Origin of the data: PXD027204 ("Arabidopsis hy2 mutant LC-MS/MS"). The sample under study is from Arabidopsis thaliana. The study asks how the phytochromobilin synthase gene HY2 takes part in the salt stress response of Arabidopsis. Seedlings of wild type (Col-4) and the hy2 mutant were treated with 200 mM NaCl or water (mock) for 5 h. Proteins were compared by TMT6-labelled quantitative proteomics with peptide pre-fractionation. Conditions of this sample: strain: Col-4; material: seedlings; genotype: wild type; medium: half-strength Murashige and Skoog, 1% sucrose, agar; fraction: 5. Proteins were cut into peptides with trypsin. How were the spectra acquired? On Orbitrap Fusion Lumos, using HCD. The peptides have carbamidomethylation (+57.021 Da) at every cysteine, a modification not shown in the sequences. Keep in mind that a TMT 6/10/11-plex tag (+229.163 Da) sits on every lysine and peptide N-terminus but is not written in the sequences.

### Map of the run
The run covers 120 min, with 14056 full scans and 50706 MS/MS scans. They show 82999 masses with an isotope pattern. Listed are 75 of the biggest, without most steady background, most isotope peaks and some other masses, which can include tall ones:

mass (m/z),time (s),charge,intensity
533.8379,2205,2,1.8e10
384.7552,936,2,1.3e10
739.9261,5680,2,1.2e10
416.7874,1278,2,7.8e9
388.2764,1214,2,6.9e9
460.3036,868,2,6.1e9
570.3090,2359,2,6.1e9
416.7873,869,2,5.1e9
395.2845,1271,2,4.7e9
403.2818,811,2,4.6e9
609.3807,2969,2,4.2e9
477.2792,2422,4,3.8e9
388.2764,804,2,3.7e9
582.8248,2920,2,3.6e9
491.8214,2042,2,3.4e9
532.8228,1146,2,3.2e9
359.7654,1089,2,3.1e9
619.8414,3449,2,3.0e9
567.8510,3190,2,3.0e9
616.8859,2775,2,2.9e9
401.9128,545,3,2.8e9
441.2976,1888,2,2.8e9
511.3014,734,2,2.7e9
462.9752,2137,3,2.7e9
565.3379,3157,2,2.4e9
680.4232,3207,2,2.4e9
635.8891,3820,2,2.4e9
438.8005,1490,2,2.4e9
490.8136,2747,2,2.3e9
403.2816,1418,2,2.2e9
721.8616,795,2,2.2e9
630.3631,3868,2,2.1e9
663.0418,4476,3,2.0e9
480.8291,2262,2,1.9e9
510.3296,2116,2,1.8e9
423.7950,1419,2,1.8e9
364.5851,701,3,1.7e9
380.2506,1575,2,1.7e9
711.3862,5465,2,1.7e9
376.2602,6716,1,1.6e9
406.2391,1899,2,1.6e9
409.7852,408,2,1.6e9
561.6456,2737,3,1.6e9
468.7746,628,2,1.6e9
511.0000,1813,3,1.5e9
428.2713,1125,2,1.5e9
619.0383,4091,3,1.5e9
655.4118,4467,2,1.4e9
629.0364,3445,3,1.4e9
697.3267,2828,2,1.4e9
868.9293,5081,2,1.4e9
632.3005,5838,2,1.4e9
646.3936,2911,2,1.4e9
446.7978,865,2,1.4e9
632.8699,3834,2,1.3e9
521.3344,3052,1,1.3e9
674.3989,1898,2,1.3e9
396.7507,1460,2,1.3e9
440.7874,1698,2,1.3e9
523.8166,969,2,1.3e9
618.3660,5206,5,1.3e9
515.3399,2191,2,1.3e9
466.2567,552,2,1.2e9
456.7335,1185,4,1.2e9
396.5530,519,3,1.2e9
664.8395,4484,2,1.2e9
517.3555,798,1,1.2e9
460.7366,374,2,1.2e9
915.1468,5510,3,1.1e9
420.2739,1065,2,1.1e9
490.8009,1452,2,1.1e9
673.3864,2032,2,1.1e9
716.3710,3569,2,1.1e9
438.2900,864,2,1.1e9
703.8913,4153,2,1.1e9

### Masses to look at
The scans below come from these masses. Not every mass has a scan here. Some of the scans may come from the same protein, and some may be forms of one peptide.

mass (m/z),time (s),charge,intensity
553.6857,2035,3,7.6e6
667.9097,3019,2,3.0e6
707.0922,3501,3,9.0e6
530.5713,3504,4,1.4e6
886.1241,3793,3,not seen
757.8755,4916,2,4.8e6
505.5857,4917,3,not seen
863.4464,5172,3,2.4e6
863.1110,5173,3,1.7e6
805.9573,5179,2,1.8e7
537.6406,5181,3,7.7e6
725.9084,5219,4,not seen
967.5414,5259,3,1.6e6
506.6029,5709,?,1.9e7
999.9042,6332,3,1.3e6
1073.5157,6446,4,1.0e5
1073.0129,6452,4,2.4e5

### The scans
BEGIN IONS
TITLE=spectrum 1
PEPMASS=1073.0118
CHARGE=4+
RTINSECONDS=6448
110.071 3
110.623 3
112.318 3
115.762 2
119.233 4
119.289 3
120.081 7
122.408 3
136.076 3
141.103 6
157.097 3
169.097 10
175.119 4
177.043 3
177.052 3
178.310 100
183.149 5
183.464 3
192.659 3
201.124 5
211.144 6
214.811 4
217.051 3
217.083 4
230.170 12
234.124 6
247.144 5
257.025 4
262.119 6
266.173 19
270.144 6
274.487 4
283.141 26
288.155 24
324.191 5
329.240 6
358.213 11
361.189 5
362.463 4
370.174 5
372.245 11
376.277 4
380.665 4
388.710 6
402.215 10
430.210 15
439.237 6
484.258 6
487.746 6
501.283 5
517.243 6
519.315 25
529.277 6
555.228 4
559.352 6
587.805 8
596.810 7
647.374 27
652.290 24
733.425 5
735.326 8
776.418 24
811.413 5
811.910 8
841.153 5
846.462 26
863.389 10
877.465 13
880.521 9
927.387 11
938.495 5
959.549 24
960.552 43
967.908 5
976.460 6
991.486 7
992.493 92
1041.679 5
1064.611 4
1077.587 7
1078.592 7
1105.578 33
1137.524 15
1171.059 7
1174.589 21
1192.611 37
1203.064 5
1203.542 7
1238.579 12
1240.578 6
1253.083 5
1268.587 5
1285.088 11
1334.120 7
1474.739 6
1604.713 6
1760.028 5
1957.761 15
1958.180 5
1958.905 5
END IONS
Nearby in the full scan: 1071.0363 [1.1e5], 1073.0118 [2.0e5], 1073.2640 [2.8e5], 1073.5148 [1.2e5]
Assignments:
mz,ion
175.119,y1 +R
652.290,y5
927.387,y8 +GAM[+15.9949]
1137.524,y10 +PI
1238.579,y11 +T
967.908,y17++
1203.064,y21++
1334.120,y23++ +VY
1958.905,y34++
372.245,b2 +AA
519.315,b3 +F
647.374,b4 +Q
776.418,b5 +E
877.465,b6 +T
992.493,b7 +D
1105.578,b8 +I
1192.611,b9 +S
1474.739,b12 +PAN
735.326,y6-CH4SO
863.389,y8-CH4SO
1604.713,y15-CH4SO
1171.059,y21-CH4SO++
1174.589,b9-H2O
1077.587,a8
283.141,int(PAN)
358.213,int(PLF)
361.189,int(NFV)
370.174,int(SPAN)
430.210,int(PANF)
529.277,int(PANFV)
110.071,immonium H
120.081,immonium F
136.076,immonium Y
230.170,intact tag
1078.592,a8 isotope
Proposed peptide: AAFQETDISPANFVYPLFIHEGEEDTPIGAM[+15.9949]PGCYR at M+1
Chance of being right: 98%

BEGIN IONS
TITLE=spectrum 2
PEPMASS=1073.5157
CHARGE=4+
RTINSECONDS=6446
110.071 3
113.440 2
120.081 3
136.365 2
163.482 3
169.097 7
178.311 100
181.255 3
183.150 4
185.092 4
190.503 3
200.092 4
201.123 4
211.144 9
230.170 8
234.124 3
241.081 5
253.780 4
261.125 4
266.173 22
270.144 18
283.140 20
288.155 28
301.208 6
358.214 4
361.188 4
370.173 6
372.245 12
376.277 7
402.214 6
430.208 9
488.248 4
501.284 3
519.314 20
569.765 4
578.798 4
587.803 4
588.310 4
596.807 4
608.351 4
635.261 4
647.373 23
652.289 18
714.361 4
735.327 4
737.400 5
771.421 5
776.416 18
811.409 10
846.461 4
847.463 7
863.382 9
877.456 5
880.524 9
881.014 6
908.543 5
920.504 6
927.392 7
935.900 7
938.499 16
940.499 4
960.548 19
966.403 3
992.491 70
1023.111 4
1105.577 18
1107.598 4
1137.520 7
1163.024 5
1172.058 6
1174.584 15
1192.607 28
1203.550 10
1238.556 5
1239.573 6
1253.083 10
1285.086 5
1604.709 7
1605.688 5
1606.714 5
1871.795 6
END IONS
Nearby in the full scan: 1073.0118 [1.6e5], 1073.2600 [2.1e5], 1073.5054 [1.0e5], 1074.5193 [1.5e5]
Assignments:
mz,ion
652.289,y5
1137.520,y10
301.208,b1 +A
372.245,b2 +A
519.314,b3 +F
647.373,b4 +Q
776.416,b5 +E
877.456,b6 +T
992.491,b7 +D
1105.577,b8 +I
1192.607,b9 +S
635.261,y5-NH3
735.327,y6-CH4SO
863.382,y8-CH4SO
1604.709,y15-CH4SO
283.140,int(PAN)
358.214,int(PLF)
361.188,int(NFV)
370.173,int(SPAN)
430.208,int(PANF)
737.400,int(PLFIHE)
110.071,immonium H
120.081,immonium F
230.170,intact tag
Proposed peptide: AAFQETDISPANFVYPLFIHEGEEDTPIGAM[+15.9949]PGCYR at M+3
Chance of being right: 90%

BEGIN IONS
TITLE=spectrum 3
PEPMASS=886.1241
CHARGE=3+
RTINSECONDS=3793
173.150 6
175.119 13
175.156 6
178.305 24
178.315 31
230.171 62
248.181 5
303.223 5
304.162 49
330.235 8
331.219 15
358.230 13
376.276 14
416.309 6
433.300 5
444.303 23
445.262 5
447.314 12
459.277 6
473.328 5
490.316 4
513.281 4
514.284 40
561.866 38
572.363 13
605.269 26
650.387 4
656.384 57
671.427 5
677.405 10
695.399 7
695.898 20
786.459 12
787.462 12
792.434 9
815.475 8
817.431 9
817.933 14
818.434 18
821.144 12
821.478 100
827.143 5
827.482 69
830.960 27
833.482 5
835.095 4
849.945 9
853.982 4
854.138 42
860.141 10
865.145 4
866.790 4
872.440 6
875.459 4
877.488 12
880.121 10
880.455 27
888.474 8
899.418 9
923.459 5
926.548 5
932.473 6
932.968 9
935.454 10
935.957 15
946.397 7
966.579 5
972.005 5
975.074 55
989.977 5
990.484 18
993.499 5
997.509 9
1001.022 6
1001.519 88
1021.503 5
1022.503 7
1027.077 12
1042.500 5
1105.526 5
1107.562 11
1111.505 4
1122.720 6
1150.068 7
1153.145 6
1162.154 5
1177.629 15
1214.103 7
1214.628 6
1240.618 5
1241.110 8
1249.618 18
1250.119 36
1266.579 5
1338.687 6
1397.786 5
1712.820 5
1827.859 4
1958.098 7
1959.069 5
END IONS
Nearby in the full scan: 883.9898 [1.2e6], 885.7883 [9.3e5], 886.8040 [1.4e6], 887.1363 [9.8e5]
Assignments:
mz,ion
376.276,y1 +K
447.314,y2 +A
677.405,y4 +TE
792.434,y5 +D
1021.503,y7 +ND
358.230,b1 +Q
459.277,b2 +T
572.363,b3 +L
671.427,b4 +V
786.459,b5 +D
695.399,b8++ +KMD
817.431,b10++ +ED
923.459,b12-NH3++
330.235,a1
230.171,intact tag
695.898,b8++ isotope
787.462,b5 isotope
817.933,b10++ isotope
818.434,b10++ 2nd isotope
1022.503,y7 isotope
Proposed peptide: QTLVDKMDEDNDDTEAK at M+2
Chance of being right: 90%

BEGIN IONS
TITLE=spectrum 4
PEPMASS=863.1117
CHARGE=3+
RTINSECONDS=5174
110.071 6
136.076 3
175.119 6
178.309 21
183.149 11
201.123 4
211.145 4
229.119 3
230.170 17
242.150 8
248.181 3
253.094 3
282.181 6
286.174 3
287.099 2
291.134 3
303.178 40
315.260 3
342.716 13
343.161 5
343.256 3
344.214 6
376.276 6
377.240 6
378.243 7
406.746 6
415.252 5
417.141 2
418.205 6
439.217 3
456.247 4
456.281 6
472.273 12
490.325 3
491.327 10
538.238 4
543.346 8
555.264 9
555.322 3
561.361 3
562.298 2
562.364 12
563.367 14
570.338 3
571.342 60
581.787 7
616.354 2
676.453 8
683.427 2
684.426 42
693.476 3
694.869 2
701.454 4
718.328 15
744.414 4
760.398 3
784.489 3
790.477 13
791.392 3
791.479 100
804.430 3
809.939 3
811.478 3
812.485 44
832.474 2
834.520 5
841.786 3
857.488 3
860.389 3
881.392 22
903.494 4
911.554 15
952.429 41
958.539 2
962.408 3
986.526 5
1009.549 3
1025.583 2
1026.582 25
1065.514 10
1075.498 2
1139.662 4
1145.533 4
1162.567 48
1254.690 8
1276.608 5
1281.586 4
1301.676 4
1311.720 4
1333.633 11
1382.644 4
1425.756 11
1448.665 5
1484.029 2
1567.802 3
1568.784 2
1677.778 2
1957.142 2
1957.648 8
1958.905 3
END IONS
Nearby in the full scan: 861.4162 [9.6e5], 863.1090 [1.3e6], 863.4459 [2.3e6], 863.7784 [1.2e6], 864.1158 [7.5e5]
Assignments:
mz,ion
175.119,y1 +R
303.178,y2 +Q
418.205,y3 +D
555.264,y4 +H
718.328,y5 +Y
881.392,y6 +Y
952.429,y7 +A
1065.514,y8 +I
1162.567,y9 +P
581.787,y9++
1276.608,y10 +N
1333.633,y11 +G
1448.665,y12 +D
344.214,b1 +N
415.252,b2 +A
472.273,b3 +G
571.342,b4 +V
684.426,b5 +L
812.485,b6 +Q
911.554,b7 +V
1026.582,b8 +D
1139.662,b9 +L
1254.690,b10 +D
1311.720,b11 +G
1425.756,b12 +N
538.238,y4-NH3
1145.533,y9-NH3
1009.549,b8-NH3
543.346,a4
784.489,a6
183.149,int(PI-CO)
201.123,int(DL-CO)
211.145,int(PI)
229.119,int(DL)
242.150,int(LQ)
253.094,int(HD)
282.181,int(PIA)
287.099,int(DGN)
343.161,int(QVD)
456.247,int(LQVD)
110.071,immonium H
136.076,immonium Y
230.170,intact tag
Proposed peptide: NAGVLQVDLDGNPIAYYHDQR
Chance of being right: 99%

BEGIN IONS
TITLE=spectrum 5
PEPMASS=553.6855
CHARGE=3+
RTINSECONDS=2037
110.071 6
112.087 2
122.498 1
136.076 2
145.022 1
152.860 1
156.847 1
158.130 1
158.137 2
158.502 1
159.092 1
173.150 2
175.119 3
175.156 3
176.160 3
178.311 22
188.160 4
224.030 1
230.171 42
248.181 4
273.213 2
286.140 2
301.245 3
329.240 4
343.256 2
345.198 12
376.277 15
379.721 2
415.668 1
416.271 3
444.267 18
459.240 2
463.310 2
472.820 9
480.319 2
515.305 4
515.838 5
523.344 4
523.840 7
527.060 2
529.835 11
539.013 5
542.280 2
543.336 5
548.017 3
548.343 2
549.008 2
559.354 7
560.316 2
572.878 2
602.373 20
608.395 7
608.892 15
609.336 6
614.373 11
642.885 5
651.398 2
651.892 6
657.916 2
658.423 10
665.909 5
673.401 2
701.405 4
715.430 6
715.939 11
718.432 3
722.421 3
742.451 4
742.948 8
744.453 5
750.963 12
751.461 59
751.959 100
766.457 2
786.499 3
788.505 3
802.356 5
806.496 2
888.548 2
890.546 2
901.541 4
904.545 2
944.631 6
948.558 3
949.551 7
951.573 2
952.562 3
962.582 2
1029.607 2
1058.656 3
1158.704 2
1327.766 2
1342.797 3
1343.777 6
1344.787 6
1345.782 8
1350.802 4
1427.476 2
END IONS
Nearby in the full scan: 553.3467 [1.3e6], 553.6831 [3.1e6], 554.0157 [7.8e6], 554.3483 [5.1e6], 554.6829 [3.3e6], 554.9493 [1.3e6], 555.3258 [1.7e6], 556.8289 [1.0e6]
Assignments:
mz,ion
376.277,y1 +K
944.631,y4 +PNK
472.820,y4++
523.344,y5++ +T
572.878,y6++ +V
608.395,y7++ +A
665.909,y8++ +D
329.240,b1 +V
444.267,b2 +D
515.305,b3 +A
614.373,b4 +V
301.245,a1
416.271,a2
548.017,p-NH3+++
230.171,intact tag
Proposed peptide: VDAVTPNKK
Chance of being right: 99%

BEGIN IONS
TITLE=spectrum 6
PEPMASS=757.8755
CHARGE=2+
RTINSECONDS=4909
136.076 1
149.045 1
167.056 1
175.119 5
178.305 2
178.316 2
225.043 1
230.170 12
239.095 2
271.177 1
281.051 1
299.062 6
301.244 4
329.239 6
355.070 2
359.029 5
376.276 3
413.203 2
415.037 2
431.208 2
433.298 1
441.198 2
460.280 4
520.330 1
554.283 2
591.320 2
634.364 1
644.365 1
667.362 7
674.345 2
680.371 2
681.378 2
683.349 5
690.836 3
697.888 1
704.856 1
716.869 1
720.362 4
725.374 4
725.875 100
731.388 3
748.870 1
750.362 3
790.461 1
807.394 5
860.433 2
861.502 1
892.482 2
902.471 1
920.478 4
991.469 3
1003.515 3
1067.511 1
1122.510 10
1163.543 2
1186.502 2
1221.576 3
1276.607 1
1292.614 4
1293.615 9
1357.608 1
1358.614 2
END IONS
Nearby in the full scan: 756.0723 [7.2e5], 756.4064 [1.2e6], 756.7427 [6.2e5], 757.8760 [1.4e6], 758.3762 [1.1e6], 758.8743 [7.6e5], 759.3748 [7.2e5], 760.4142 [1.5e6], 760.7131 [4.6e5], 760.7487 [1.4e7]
Assignments:
mz,ion
175.119,y1 +R
1186.502,y9
329.239,b1 +V
460.280,b2 +M
591.320,b3 +M
720.362,b4 +E
807.394,b5 +S
920.478,b6 +L
1067.511,b7 +M[+15.9949]
271.177,y2-NH3
431.208,y3-NH3
731.388,y6-CH4SO
860.433,y7-CH4SO
991.469,y8-CH4SO
1122.510,y9-CH4SO
902.471,b6-H2O
1003.515,b7-CH4SO
1163.543,b8-CH4SO
301.244,a1
892.482,a6
725.875,p-CH4SO++
748.870,p-H2O++
230.170,intact tag
Proposed peptide: VMMESLM[+15.9949]CLR
Chance of being right: 99%

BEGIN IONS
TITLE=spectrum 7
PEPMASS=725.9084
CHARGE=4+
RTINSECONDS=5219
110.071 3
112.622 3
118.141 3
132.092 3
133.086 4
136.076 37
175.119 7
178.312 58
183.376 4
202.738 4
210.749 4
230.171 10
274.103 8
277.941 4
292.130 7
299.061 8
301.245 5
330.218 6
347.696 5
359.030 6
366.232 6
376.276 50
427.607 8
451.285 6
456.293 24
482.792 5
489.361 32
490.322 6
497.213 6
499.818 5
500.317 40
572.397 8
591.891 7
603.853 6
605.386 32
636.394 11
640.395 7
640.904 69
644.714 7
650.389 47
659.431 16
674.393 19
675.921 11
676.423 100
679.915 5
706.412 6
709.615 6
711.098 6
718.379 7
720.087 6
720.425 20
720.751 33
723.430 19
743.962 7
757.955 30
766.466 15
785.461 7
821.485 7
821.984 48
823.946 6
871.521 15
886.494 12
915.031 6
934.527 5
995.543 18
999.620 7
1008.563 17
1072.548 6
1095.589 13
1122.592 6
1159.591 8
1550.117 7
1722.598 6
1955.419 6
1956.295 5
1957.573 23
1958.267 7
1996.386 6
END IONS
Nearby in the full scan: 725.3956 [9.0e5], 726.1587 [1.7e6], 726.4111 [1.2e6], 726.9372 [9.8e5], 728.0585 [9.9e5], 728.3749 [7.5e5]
Assignments:
mz,ion
376.276,y1 +K
489.361,y2 +I
636.394,y3 +M[+15.9949]
723.430,y4 +S
886.494,y5 +Y
1072.548,y7 +GE
1159.591,y8 +S
999.620,b5
500.317,b5++
605.386,b7++ +PI
640.904,b8++ +A
676.423,b9++ +A
757.955,b10++ +Y
821.984,b11++ +Q
871.521,b12++ +V
915.031,b13++ +S
572.397,y3-CH4SO
659.431,y4-CH4SO
1008.563,y7-CH4SO
1095.589,y8-CH4SO
274.103,int(SGE)
292.130,int(YQ)
136.076,immonium Y
230.171,intact tag
Proposed peptide: DKSPLPIAAYQVSGEYSM[+15.9949]IK
Chance of being right: 99%

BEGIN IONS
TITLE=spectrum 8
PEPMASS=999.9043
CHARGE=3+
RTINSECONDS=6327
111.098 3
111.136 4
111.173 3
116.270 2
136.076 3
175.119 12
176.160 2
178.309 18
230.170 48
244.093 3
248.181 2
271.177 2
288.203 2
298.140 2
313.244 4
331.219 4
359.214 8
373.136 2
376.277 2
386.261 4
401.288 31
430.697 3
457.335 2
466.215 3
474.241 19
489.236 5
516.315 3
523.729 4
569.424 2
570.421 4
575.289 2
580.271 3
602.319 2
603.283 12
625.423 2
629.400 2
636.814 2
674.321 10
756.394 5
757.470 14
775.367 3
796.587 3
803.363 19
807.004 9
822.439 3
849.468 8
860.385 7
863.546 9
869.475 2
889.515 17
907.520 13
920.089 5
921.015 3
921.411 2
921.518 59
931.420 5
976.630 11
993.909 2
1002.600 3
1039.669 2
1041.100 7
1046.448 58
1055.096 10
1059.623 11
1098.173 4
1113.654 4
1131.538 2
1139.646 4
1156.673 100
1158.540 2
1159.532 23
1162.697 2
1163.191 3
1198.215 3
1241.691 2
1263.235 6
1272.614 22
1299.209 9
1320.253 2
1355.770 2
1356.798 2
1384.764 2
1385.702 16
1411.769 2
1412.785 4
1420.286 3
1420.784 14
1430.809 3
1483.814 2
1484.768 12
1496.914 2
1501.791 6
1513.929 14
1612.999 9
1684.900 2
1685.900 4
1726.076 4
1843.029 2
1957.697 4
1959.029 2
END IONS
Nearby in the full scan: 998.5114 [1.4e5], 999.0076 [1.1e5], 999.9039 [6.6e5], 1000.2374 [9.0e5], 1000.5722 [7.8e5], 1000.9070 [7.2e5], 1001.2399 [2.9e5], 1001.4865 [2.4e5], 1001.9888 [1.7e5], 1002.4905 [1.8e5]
Assignments:
mz,ion
175.119,y1 +R
288.203,y2 +I
401.288,y3 +I
516.315,y4 +D
629.400,y5 +L
889.515,y7 +PY
1002.600,y8 +L
1059.623,y9 +G
1156.673,y10 +P
1513.929,y11 +K
757.470,y11++
1612.999,y12 +V
807.004,y12++
1726.076,y13 +L
863.546,y13++
920.089,y14++ +L
976.630,y15++ +I
1098.173,y18++ +GAD
1162.697,y19++ +E
1198.215,y20++ +A
1320.253,y22++ +DE
359.214,b1 +E
474.241,b2 +D
603.283,b3 +E
674.321,b4 +A
803.363,b5 +E
860.385,b6 +G
931.420,b7 +A
1046.448,b8 +D
1159.532,b9 +I
1272.614,b10 +L
1385.702,b11 +L
1484.768,b12 +V
921.518,b13++ +K
1055.096,b16++ +PGL
1241.691,b19++ +PYL
1299.209,b20++ +D
271.177,y2-NH3
1139.646,y10-NH3
1496.914,y11-NH3
331.219,a1
575.289,a3
775.367,a5
1131.538,a9
993.909,p-H2O+++
244.093,int(GAD)
373.136,int(EGAD)
457.335,int(VK)
489.236,int(PYLD)
570.421,int(LVK)
602.319,int(PYLDI)
625.423,int(KPGL)
136.076,immonium Y
230.170,intact tag
1163.191,y19++ isotope
Proposed peptide: EDEAEGADILLVKPGLPYLDIIR
Chance of being right: 99%

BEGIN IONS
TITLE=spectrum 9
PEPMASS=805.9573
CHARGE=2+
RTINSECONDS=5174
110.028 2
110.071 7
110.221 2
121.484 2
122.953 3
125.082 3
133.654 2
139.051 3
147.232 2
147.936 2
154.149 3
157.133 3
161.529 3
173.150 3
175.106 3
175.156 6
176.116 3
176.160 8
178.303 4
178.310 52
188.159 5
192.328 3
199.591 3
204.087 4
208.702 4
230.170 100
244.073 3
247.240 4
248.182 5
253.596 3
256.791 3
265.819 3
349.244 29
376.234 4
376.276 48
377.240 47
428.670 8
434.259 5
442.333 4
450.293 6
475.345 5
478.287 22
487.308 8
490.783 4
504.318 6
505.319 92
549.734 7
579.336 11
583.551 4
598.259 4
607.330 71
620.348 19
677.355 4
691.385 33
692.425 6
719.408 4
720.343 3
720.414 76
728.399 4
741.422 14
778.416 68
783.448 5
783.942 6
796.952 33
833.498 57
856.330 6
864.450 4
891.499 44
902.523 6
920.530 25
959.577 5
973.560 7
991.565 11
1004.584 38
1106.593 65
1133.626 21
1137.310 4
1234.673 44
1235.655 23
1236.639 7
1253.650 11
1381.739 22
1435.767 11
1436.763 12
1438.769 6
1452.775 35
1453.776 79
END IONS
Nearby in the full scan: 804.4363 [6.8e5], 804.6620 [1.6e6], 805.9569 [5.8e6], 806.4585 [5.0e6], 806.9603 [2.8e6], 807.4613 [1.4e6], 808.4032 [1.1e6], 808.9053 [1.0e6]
Assignments:
mz,ion
376.276,y1 +K
505.319,y2 +E
620.348,y3 +D
691.385,y4 +A
778.416,y5 +S
891.499,y6 +L
1004.584,y7 +L
1133.626,y8 +E
1234.673,y9 +T
377.240,b1 +F
478.287,b2 +T
607.330,b3 +E
720.414,b4 +L
833.498,b5 +L
920.530,b6 +S
991.565,b7 +A
1106.593,b8 +D
487.308,y2-H2O
902.523,b6-H2O
973.560,b7-H2O
349.244,a1
450.293,a2
579.336,a3
796.952,p-H2O++
230.170,intact tag
Proposed peptide: FTELLSADEK
Chance of being right: 99%

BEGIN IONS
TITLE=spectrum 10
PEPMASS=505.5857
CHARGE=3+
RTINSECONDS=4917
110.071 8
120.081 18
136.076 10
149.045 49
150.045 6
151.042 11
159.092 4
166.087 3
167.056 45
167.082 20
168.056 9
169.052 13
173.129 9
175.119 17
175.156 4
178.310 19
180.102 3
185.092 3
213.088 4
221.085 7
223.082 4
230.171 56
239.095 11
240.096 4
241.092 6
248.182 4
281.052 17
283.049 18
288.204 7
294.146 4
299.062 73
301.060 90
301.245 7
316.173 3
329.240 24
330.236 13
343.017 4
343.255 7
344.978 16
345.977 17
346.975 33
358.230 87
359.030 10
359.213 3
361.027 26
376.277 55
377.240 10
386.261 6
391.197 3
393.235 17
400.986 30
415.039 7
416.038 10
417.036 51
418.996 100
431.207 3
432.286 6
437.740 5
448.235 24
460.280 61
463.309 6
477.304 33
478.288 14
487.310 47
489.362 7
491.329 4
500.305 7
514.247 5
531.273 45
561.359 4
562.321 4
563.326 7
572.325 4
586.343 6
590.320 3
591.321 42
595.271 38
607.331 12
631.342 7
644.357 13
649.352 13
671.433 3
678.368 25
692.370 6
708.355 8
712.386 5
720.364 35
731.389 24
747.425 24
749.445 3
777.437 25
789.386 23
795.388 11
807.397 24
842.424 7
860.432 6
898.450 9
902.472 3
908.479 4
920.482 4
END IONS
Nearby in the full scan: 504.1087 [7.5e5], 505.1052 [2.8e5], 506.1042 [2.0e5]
Same neutral mass as scan 6, in a different charge state and at about the same time. Shared peaks include scan 6's b1, b2, b3, b4, b5, b6 and y1.
Assignments:
mz,ion
175.119,y1 +R
288.204,y2 +L
448.235,y3 +C
595.271,y4 +M[+15.9949]
708.355,y5 +L
795.388,y6 +S
329.240,b1 +V
460.280,b2 +M
591.321,b3 +M
720.364,b4 +E
807.397,b5 +S
920.482,b6 +L
431.207,y3-NH3
531.273,y4-CH4SO
644.357,y5-CH4SO
731.389,y6-CH4SO
860.432,y7-CH4SO
789.386,b5-H2O
902.472,b6-H2O
301.245,a1
432.286,a2
563.326,a3
692.370,a4
230.171,intact tag
Proposed peptide: VMMESLM[+15.9949]CLR
Chance of being right: 99%

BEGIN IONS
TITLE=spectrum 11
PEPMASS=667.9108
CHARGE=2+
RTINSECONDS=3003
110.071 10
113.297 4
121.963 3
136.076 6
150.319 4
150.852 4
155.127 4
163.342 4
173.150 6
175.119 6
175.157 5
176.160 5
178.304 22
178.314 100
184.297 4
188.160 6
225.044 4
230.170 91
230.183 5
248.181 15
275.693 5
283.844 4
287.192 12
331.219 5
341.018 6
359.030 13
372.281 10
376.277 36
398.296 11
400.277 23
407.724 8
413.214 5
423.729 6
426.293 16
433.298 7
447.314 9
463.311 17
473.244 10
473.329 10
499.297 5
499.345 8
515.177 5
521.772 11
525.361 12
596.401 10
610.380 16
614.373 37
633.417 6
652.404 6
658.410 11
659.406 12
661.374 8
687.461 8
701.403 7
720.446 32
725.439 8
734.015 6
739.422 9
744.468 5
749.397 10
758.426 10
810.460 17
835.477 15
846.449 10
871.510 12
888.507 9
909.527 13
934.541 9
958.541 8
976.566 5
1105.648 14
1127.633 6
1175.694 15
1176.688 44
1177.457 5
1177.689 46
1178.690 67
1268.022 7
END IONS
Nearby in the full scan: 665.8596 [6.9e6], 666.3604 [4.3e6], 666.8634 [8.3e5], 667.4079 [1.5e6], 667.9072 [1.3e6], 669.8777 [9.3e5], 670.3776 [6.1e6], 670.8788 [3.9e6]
Assignments:
mz,ion
376.277,y1 +K
447.314,y2 +A
610.380,y3 +Y
739.422,y4 +E
810.460,y5 +A
909.527,y6 +V
426.293,b2 +PV
525.361,b3 +V
596.401,b4 +A
725.439,b5 +E
888.507,b6 +Y
398.296,a2
136.076,immonium Y
230.170,intact tag
Proposed peptide: PVVAEYAK
Chance of being right: 95%
Likely interfering peptide: GLVDSGISK, charge 2, m/z 667.41; its peaks: b2 400.277, y2 463.311, b3 499.345, b4 614.373, y4 633.417, b5 701.403, y5 720.446, b6 758.426, y6 835.477, b7 871.510, y7 934.541, b8 958.541

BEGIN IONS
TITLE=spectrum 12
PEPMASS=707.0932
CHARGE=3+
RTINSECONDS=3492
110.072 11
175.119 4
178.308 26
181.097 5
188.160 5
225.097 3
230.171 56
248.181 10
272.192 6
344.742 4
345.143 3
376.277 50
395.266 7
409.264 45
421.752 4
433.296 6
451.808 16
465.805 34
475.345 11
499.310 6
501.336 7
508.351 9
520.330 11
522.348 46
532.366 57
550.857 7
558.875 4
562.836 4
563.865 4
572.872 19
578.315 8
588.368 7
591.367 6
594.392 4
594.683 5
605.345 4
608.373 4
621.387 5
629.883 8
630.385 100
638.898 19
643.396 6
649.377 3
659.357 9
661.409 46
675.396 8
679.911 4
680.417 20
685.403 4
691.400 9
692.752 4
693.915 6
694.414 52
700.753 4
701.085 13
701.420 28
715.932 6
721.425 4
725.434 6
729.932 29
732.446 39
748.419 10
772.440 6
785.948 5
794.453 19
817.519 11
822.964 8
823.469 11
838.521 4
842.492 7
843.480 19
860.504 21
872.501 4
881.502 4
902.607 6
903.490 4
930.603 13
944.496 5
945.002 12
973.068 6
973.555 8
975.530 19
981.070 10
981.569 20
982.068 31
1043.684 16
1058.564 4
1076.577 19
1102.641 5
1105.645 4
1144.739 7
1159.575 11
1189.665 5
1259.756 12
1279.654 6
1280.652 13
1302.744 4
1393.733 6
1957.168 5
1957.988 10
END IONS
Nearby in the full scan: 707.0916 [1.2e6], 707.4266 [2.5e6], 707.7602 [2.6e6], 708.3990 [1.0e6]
Assignments:
mz,ion
376.277,y1 +K
475.345,y2 +V
532.366,y3 +G
661.409,y4 +E
732.446,y5 +A
860.504,y6 +Q
975.530,y7 +D
1076.577,y8 +T
1189.665,y9 +L
1302.744,y10 +L
344.742,b2++ +KT
817.519,b3 +E
409.264,b3++
930.603,b4 +L
465.805,b4++
1043.684,b5 +L
522.348,b5++
1144.739,b6 +T
572.872,b6++
1259.756,b7 +D
630.385,b7++
694.414,b8++ +Q
729.932,b9++ +A
794.453,b10++ +E
822.964,b11++ +G
872.501,b12++ +V
643.396,y4-H2O
842.492,y6-H2O
843.480,y6-NH3
421.752,y6-H2O++
1058.564,y8-H2O
563.865,b6-H2O++
685.403,b8-H2O++
721.425,b9-NH3++
785.948,b10-NH3++
902.607,a4
701.085,p-H2O+++
701.420,p-NH3+++
345.143,int(TDQ)
230.171,intact tag
823.469,b11++ isotope
Proposed peptide: KTELLTDQAEGVK
Chance of being right: 99%
Likely interfering peptide: DSNLLGDSQPTVAASGK, charge 3, m/z 706.72; its peaks: y2 433.296, y3 520.330, y4 591.367, b4 659.357, b5 772.440, b9 1159.575

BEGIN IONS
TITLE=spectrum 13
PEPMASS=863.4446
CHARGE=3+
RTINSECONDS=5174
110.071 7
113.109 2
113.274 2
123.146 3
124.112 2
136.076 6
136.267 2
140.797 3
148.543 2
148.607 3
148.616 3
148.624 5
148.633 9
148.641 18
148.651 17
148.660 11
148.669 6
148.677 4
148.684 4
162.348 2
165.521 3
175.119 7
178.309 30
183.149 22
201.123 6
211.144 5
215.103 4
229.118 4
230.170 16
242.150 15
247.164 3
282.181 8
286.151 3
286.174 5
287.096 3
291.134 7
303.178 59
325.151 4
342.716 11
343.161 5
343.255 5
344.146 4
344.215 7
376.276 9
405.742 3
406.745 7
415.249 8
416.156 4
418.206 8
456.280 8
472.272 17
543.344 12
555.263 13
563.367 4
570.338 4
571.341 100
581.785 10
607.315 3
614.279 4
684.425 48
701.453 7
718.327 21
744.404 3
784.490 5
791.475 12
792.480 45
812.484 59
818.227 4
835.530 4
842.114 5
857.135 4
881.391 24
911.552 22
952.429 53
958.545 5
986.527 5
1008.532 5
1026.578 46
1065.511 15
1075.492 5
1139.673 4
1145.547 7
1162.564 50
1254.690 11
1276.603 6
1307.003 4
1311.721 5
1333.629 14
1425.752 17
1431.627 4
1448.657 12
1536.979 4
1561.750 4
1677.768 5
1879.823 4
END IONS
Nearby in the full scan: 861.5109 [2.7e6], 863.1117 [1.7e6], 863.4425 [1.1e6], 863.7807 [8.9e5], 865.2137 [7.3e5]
Assignments:
mz,ion
175.119,y1 +R
303.178,y2 +Q
418.206,y3 +D
555.263,y4 +H
718.327,y5 +Y
881.391,y6 +Y
952.429,y7 +A
1065.511,y8 +I
1162.564,y9 +P
581.785,y9++
1276.603,y10 +N
1333.629,y11 +G
1448.657,y12 +D
1561.750,y13 +L
344.215,b1 +N
415.249,b2 +A
472.272,b3 +G
571.341,b4 +V
684.425,b5 +L
812.484,b6 +Q
911.552,b7 +V
1026.578,b8 +D
1139.673,b9 +L
1254.690,b10 +D
1311.721,b11 +G
1425.752,b12 +N
286.151,y2-NH3
1145.547,y9-NH3
1431.627,y12-NH3
543.344,a4
784.490,a6
183.149,int(PI-CO)
201.123,int(DL-CO)
211.144,int(PI)
215.103,int(VD)
229.118,int(DL)
242.150,int(LQ)
282.181,int(PIA)
287.096,int(DGN)
343.161,int(QVD)
344.146,int(DLD)
416.156,int(YHD)
110.071,immonium H
136.076,immonium Y
230.170,intact tag
Proposed peptide: NAGVLQVDLDGNPIAYYHDQR at M+1
Chance of being right: 99%

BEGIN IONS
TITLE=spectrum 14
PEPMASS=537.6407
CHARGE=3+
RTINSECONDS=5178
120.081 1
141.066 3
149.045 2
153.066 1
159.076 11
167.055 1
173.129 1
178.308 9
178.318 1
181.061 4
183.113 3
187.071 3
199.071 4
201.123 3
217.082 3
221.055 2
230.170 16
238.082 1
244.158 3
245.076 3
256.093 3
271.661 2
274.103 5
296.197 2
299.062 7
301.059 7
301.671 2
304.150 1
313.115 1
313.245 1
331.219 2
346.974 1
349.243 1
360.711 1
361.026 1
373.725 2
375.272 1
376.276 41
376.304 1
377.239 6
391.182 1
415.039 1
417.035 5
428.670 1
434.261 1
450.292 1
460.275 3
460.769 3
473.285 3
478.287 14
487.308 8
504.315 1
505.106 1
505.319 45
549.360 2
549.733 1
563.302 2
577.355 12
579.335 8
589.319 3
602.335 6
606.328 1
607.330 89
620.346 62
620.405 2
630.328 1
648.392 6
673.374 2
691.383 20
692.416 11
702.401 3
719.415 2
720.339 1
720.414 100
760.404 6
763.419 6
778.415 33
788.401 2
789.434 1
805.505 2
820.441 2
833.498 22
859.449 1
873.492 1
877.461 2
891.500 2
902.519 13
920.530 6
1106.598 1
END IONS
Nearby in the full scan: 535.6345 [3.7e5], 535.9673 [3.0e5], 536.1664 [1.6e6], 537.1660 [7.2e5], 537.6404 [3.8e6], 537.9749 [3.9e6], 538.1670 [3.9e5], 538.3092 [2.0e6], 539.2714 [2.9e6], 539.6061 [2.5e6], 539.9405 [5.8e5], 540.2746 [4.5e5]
The same neutral mass as scan 9, at another charge and at about the same time. Recurring here: that scan's b6, b8, y1, y2, y3, y4, y5 and y6.
Assignments:
mz,ion
376.276,y1 +K
505.319,y2 +E
620.346,y3 +D
691.383,y4 +A
778.415,y5 +S
891.500,y6 +L
377.239,b1 +F
478.287,b2 +T
607.330,b3 +E
720.414,b4 +L
833.498,b5 +L
920.530,b6 +S
1106.598,b8 +AD
487.308,y2-H2O
244.158,y2-H2O++
602.335,y3-H2O
301.671,y3-H2O++
673.374,y4-H2O
760.404,y5-H2O
873.492,y6-H2O
460.275,b2-H2O
589.319,b3-H2O
702.401,b4-H2O
902.519,b6-H2O
349.243,a1
450.292,a2
579.335,a3
692.416,a4
805.505,a5
141.066,int(SA-H2O)
159.076,int(SA)
173.129,int(LS-CO)
183.113,int(LS-H2O)
187.071,int(AD)
201.123,int(LS)
217.082,int(DE-CO)
245.076,int(DE)
256.093,int(SAD-H2O)
274.103,int(SAD)
120.081,immonium F
230.170,intact tag
Proposed peptide: FTELLSADEK
Chance of being right: 99%

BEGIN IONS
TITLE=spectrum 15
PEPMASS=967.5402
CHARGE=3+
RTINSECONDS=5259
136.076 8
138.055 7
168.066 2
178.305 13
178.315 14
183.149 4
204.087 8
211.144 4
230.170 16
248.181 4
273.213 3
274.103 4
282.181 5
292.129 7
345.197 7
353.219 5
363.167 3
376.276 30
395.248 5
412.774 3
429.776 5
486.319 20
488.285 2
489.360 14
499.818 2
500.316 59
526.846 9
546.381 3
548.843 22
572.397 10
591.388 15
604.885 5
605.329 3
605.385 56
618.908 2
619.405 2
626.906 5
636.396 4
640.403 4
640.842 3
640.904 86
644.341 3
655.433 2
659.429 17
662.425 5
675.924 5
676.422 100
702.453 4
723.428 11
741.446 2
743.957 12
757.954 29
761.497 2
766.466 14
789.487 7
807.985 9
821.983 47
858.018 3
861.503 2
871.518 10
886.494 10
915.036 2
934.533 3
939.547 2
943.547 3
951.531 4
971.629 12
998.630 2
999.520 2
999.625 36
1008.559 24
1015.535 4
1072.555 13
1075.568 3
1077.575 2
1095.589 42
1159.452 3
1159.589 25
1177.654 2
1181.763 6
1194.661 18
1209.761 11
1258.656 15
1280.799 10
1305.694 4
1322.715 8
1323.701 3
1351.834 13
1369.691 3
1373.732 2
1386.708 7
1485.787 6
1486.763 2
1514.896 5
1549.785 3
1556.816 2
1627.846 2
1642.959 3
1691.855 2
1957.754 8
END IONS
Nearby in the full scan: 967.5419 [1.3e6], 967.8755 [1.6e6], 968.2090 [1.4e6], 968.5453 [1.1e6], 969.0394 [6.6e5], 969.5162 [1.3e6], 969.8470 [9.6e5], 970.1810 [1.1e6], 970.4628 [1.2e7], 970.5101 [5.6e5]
Same neutral mass as scan 7, at another charge. The peaks in common include that scan's b13++, y1, y2, y3, y4, y5, y7 and y8.
Assignments:
mz,ion
376.276,y1 +K
489.360,y2 +I
636.396,y3 +M[+15.9949]
723.428,y4 +S
886.494,y5 +Y
1015.535,y6 +E
1072.555,y7 +G
1159.589,y8 +S
1258.656,y9 +V
1386.708,y10 +Q
1549.785,y11 +Y
1691.855,y13 +AA
345.197,b1 +D
702.453,b2 +K
789.487,b3 +S
395.248,b3++
999.625,b5 +PL
500.316,b5++
548.843,b6++ +P
1209.761,b7 +I
605.385,b7++
1280.799,b8 +A
640.904,b8++
1351.834,b9 +A
676.422,b9++
1514.896,b10 +Y
757.954,b10++
1642.959,b11 +Q
821.983,b11++
871.518,b12++ +V
915.036,b13++ +S
943.547,b14++ +G
572.397,y3-CH4SO
659.429,y4-CH4SO
951.531,y6-CH4SO
1008.559,y7-CH4SO
1095.589,y8-CH4SO
1194.661,y9-CH4SO
1322.715,y10-CH4SO
1369.691,y10-NH3
1485.787,y11-CH4SO
1556.816,y12-CH4SO
1627.846,y13-CH4SO
999.520,y16-NH3++
934.533,b14-H2O++
761.497,a3
971.629,a5
1181.763,a7
183.149,int(PL-CO)
211.144,int(PL)
274.103,int(SGE)
282.181,int(PIA)
292.129,int(YQ)
353.219,int(PIAA)
363.167,int(AYQ)
644.341,int(PIAAYQ)
655.433,int(KSPL)
136.076,immonium Y
230.170,intact tag
Proposed peptide: DKSPLPIAAYQVSGEYSM[+15.9949]IK
Chance of being right: 99%

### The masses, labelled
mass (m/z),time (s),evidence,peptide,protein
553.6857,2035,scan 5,VDAVTPNKK,DJ1E
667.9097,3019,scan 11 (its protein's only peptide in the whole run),PVVAEYAK,ZDP (rests on one peptide)
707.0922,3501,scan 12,KTELLTDQAEGVK,SSL5
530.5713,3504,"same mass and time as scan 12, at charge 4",KTELLTDQAEGVK,SSL5
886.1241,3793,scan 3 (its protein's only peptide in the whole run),QTLVDKMDEDNDDTEAK at M+2,ZDP (rests on one peptide)
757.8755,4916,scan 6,VMMESLM[+15.9949]CLR,HEMB1
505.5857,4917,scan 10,VMMESLM[+15.9949]CLR,HEMB1
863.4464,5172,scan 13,NAGVLQVDLDGNPIAYYHDQR at M+1,SSL5
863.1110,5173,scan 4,NAGVLQVDLDGNPIAYYHDQR,SSL5
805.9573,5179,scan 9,FTELLSADEK,DJ1E (or a close relative)
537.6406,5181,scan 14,FTELLSADEK,DJ1E (or a close relative)
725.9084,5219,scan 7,DKSPLPIAAYQVSGEYSM[+15.9949]IK,HEMB1
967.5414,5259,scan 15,DKSPLPIAAYQVSGEYSM[+15.9949]IK,HEMB1
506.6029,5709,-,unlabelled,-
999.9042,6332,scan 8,EDEAEGADILLVKPGLPYLDIIR,HEMB1
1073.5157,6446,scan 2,AAFQETDISPANFVYPLFIHEGEEDTPIGAM[+15.9949]PGCYR at M+3,HEMB1
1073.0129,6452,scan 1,AAFQETDISPANFVYPLFIHEGEEDTPIGAM[+15.9949]PGCYR at M+1,HEMB1

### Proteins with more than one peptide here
- Scans 1, 2, 6, 7, 8, 10 and 15: 4 peptides of Delta-aminolevulinic acid dehydratase 1, chloroplastic (HEMB1, Q9SFH9). These scans cover residues 119-154, 339-361, 365-384 and 397-406 of its 430 residues.
- Scans 3 and 11: 2 peptides of Polynucleotide 3'-phosphatase ZDP (ZDP, Q84JE8). These scans cover residues 49-56 and 412-428 of its 694 residues.
- Scans 4, 12 and 13: 2 peptides of Protein STRICTOSIDINE SYNTHASE-LIKE 5 (SSL5, Q9CAZ7). These scans cover residues 144-156 and 312-332 of its 371 residues.
- Scans 5, 9 and 14: 2 peptides of DJ-1 protein homolog E (DJ1E, Q9ZV19). These scans cover residues 94-103 and 239-247 of its 398 residues. 1 of the peptides could also come from a close relative.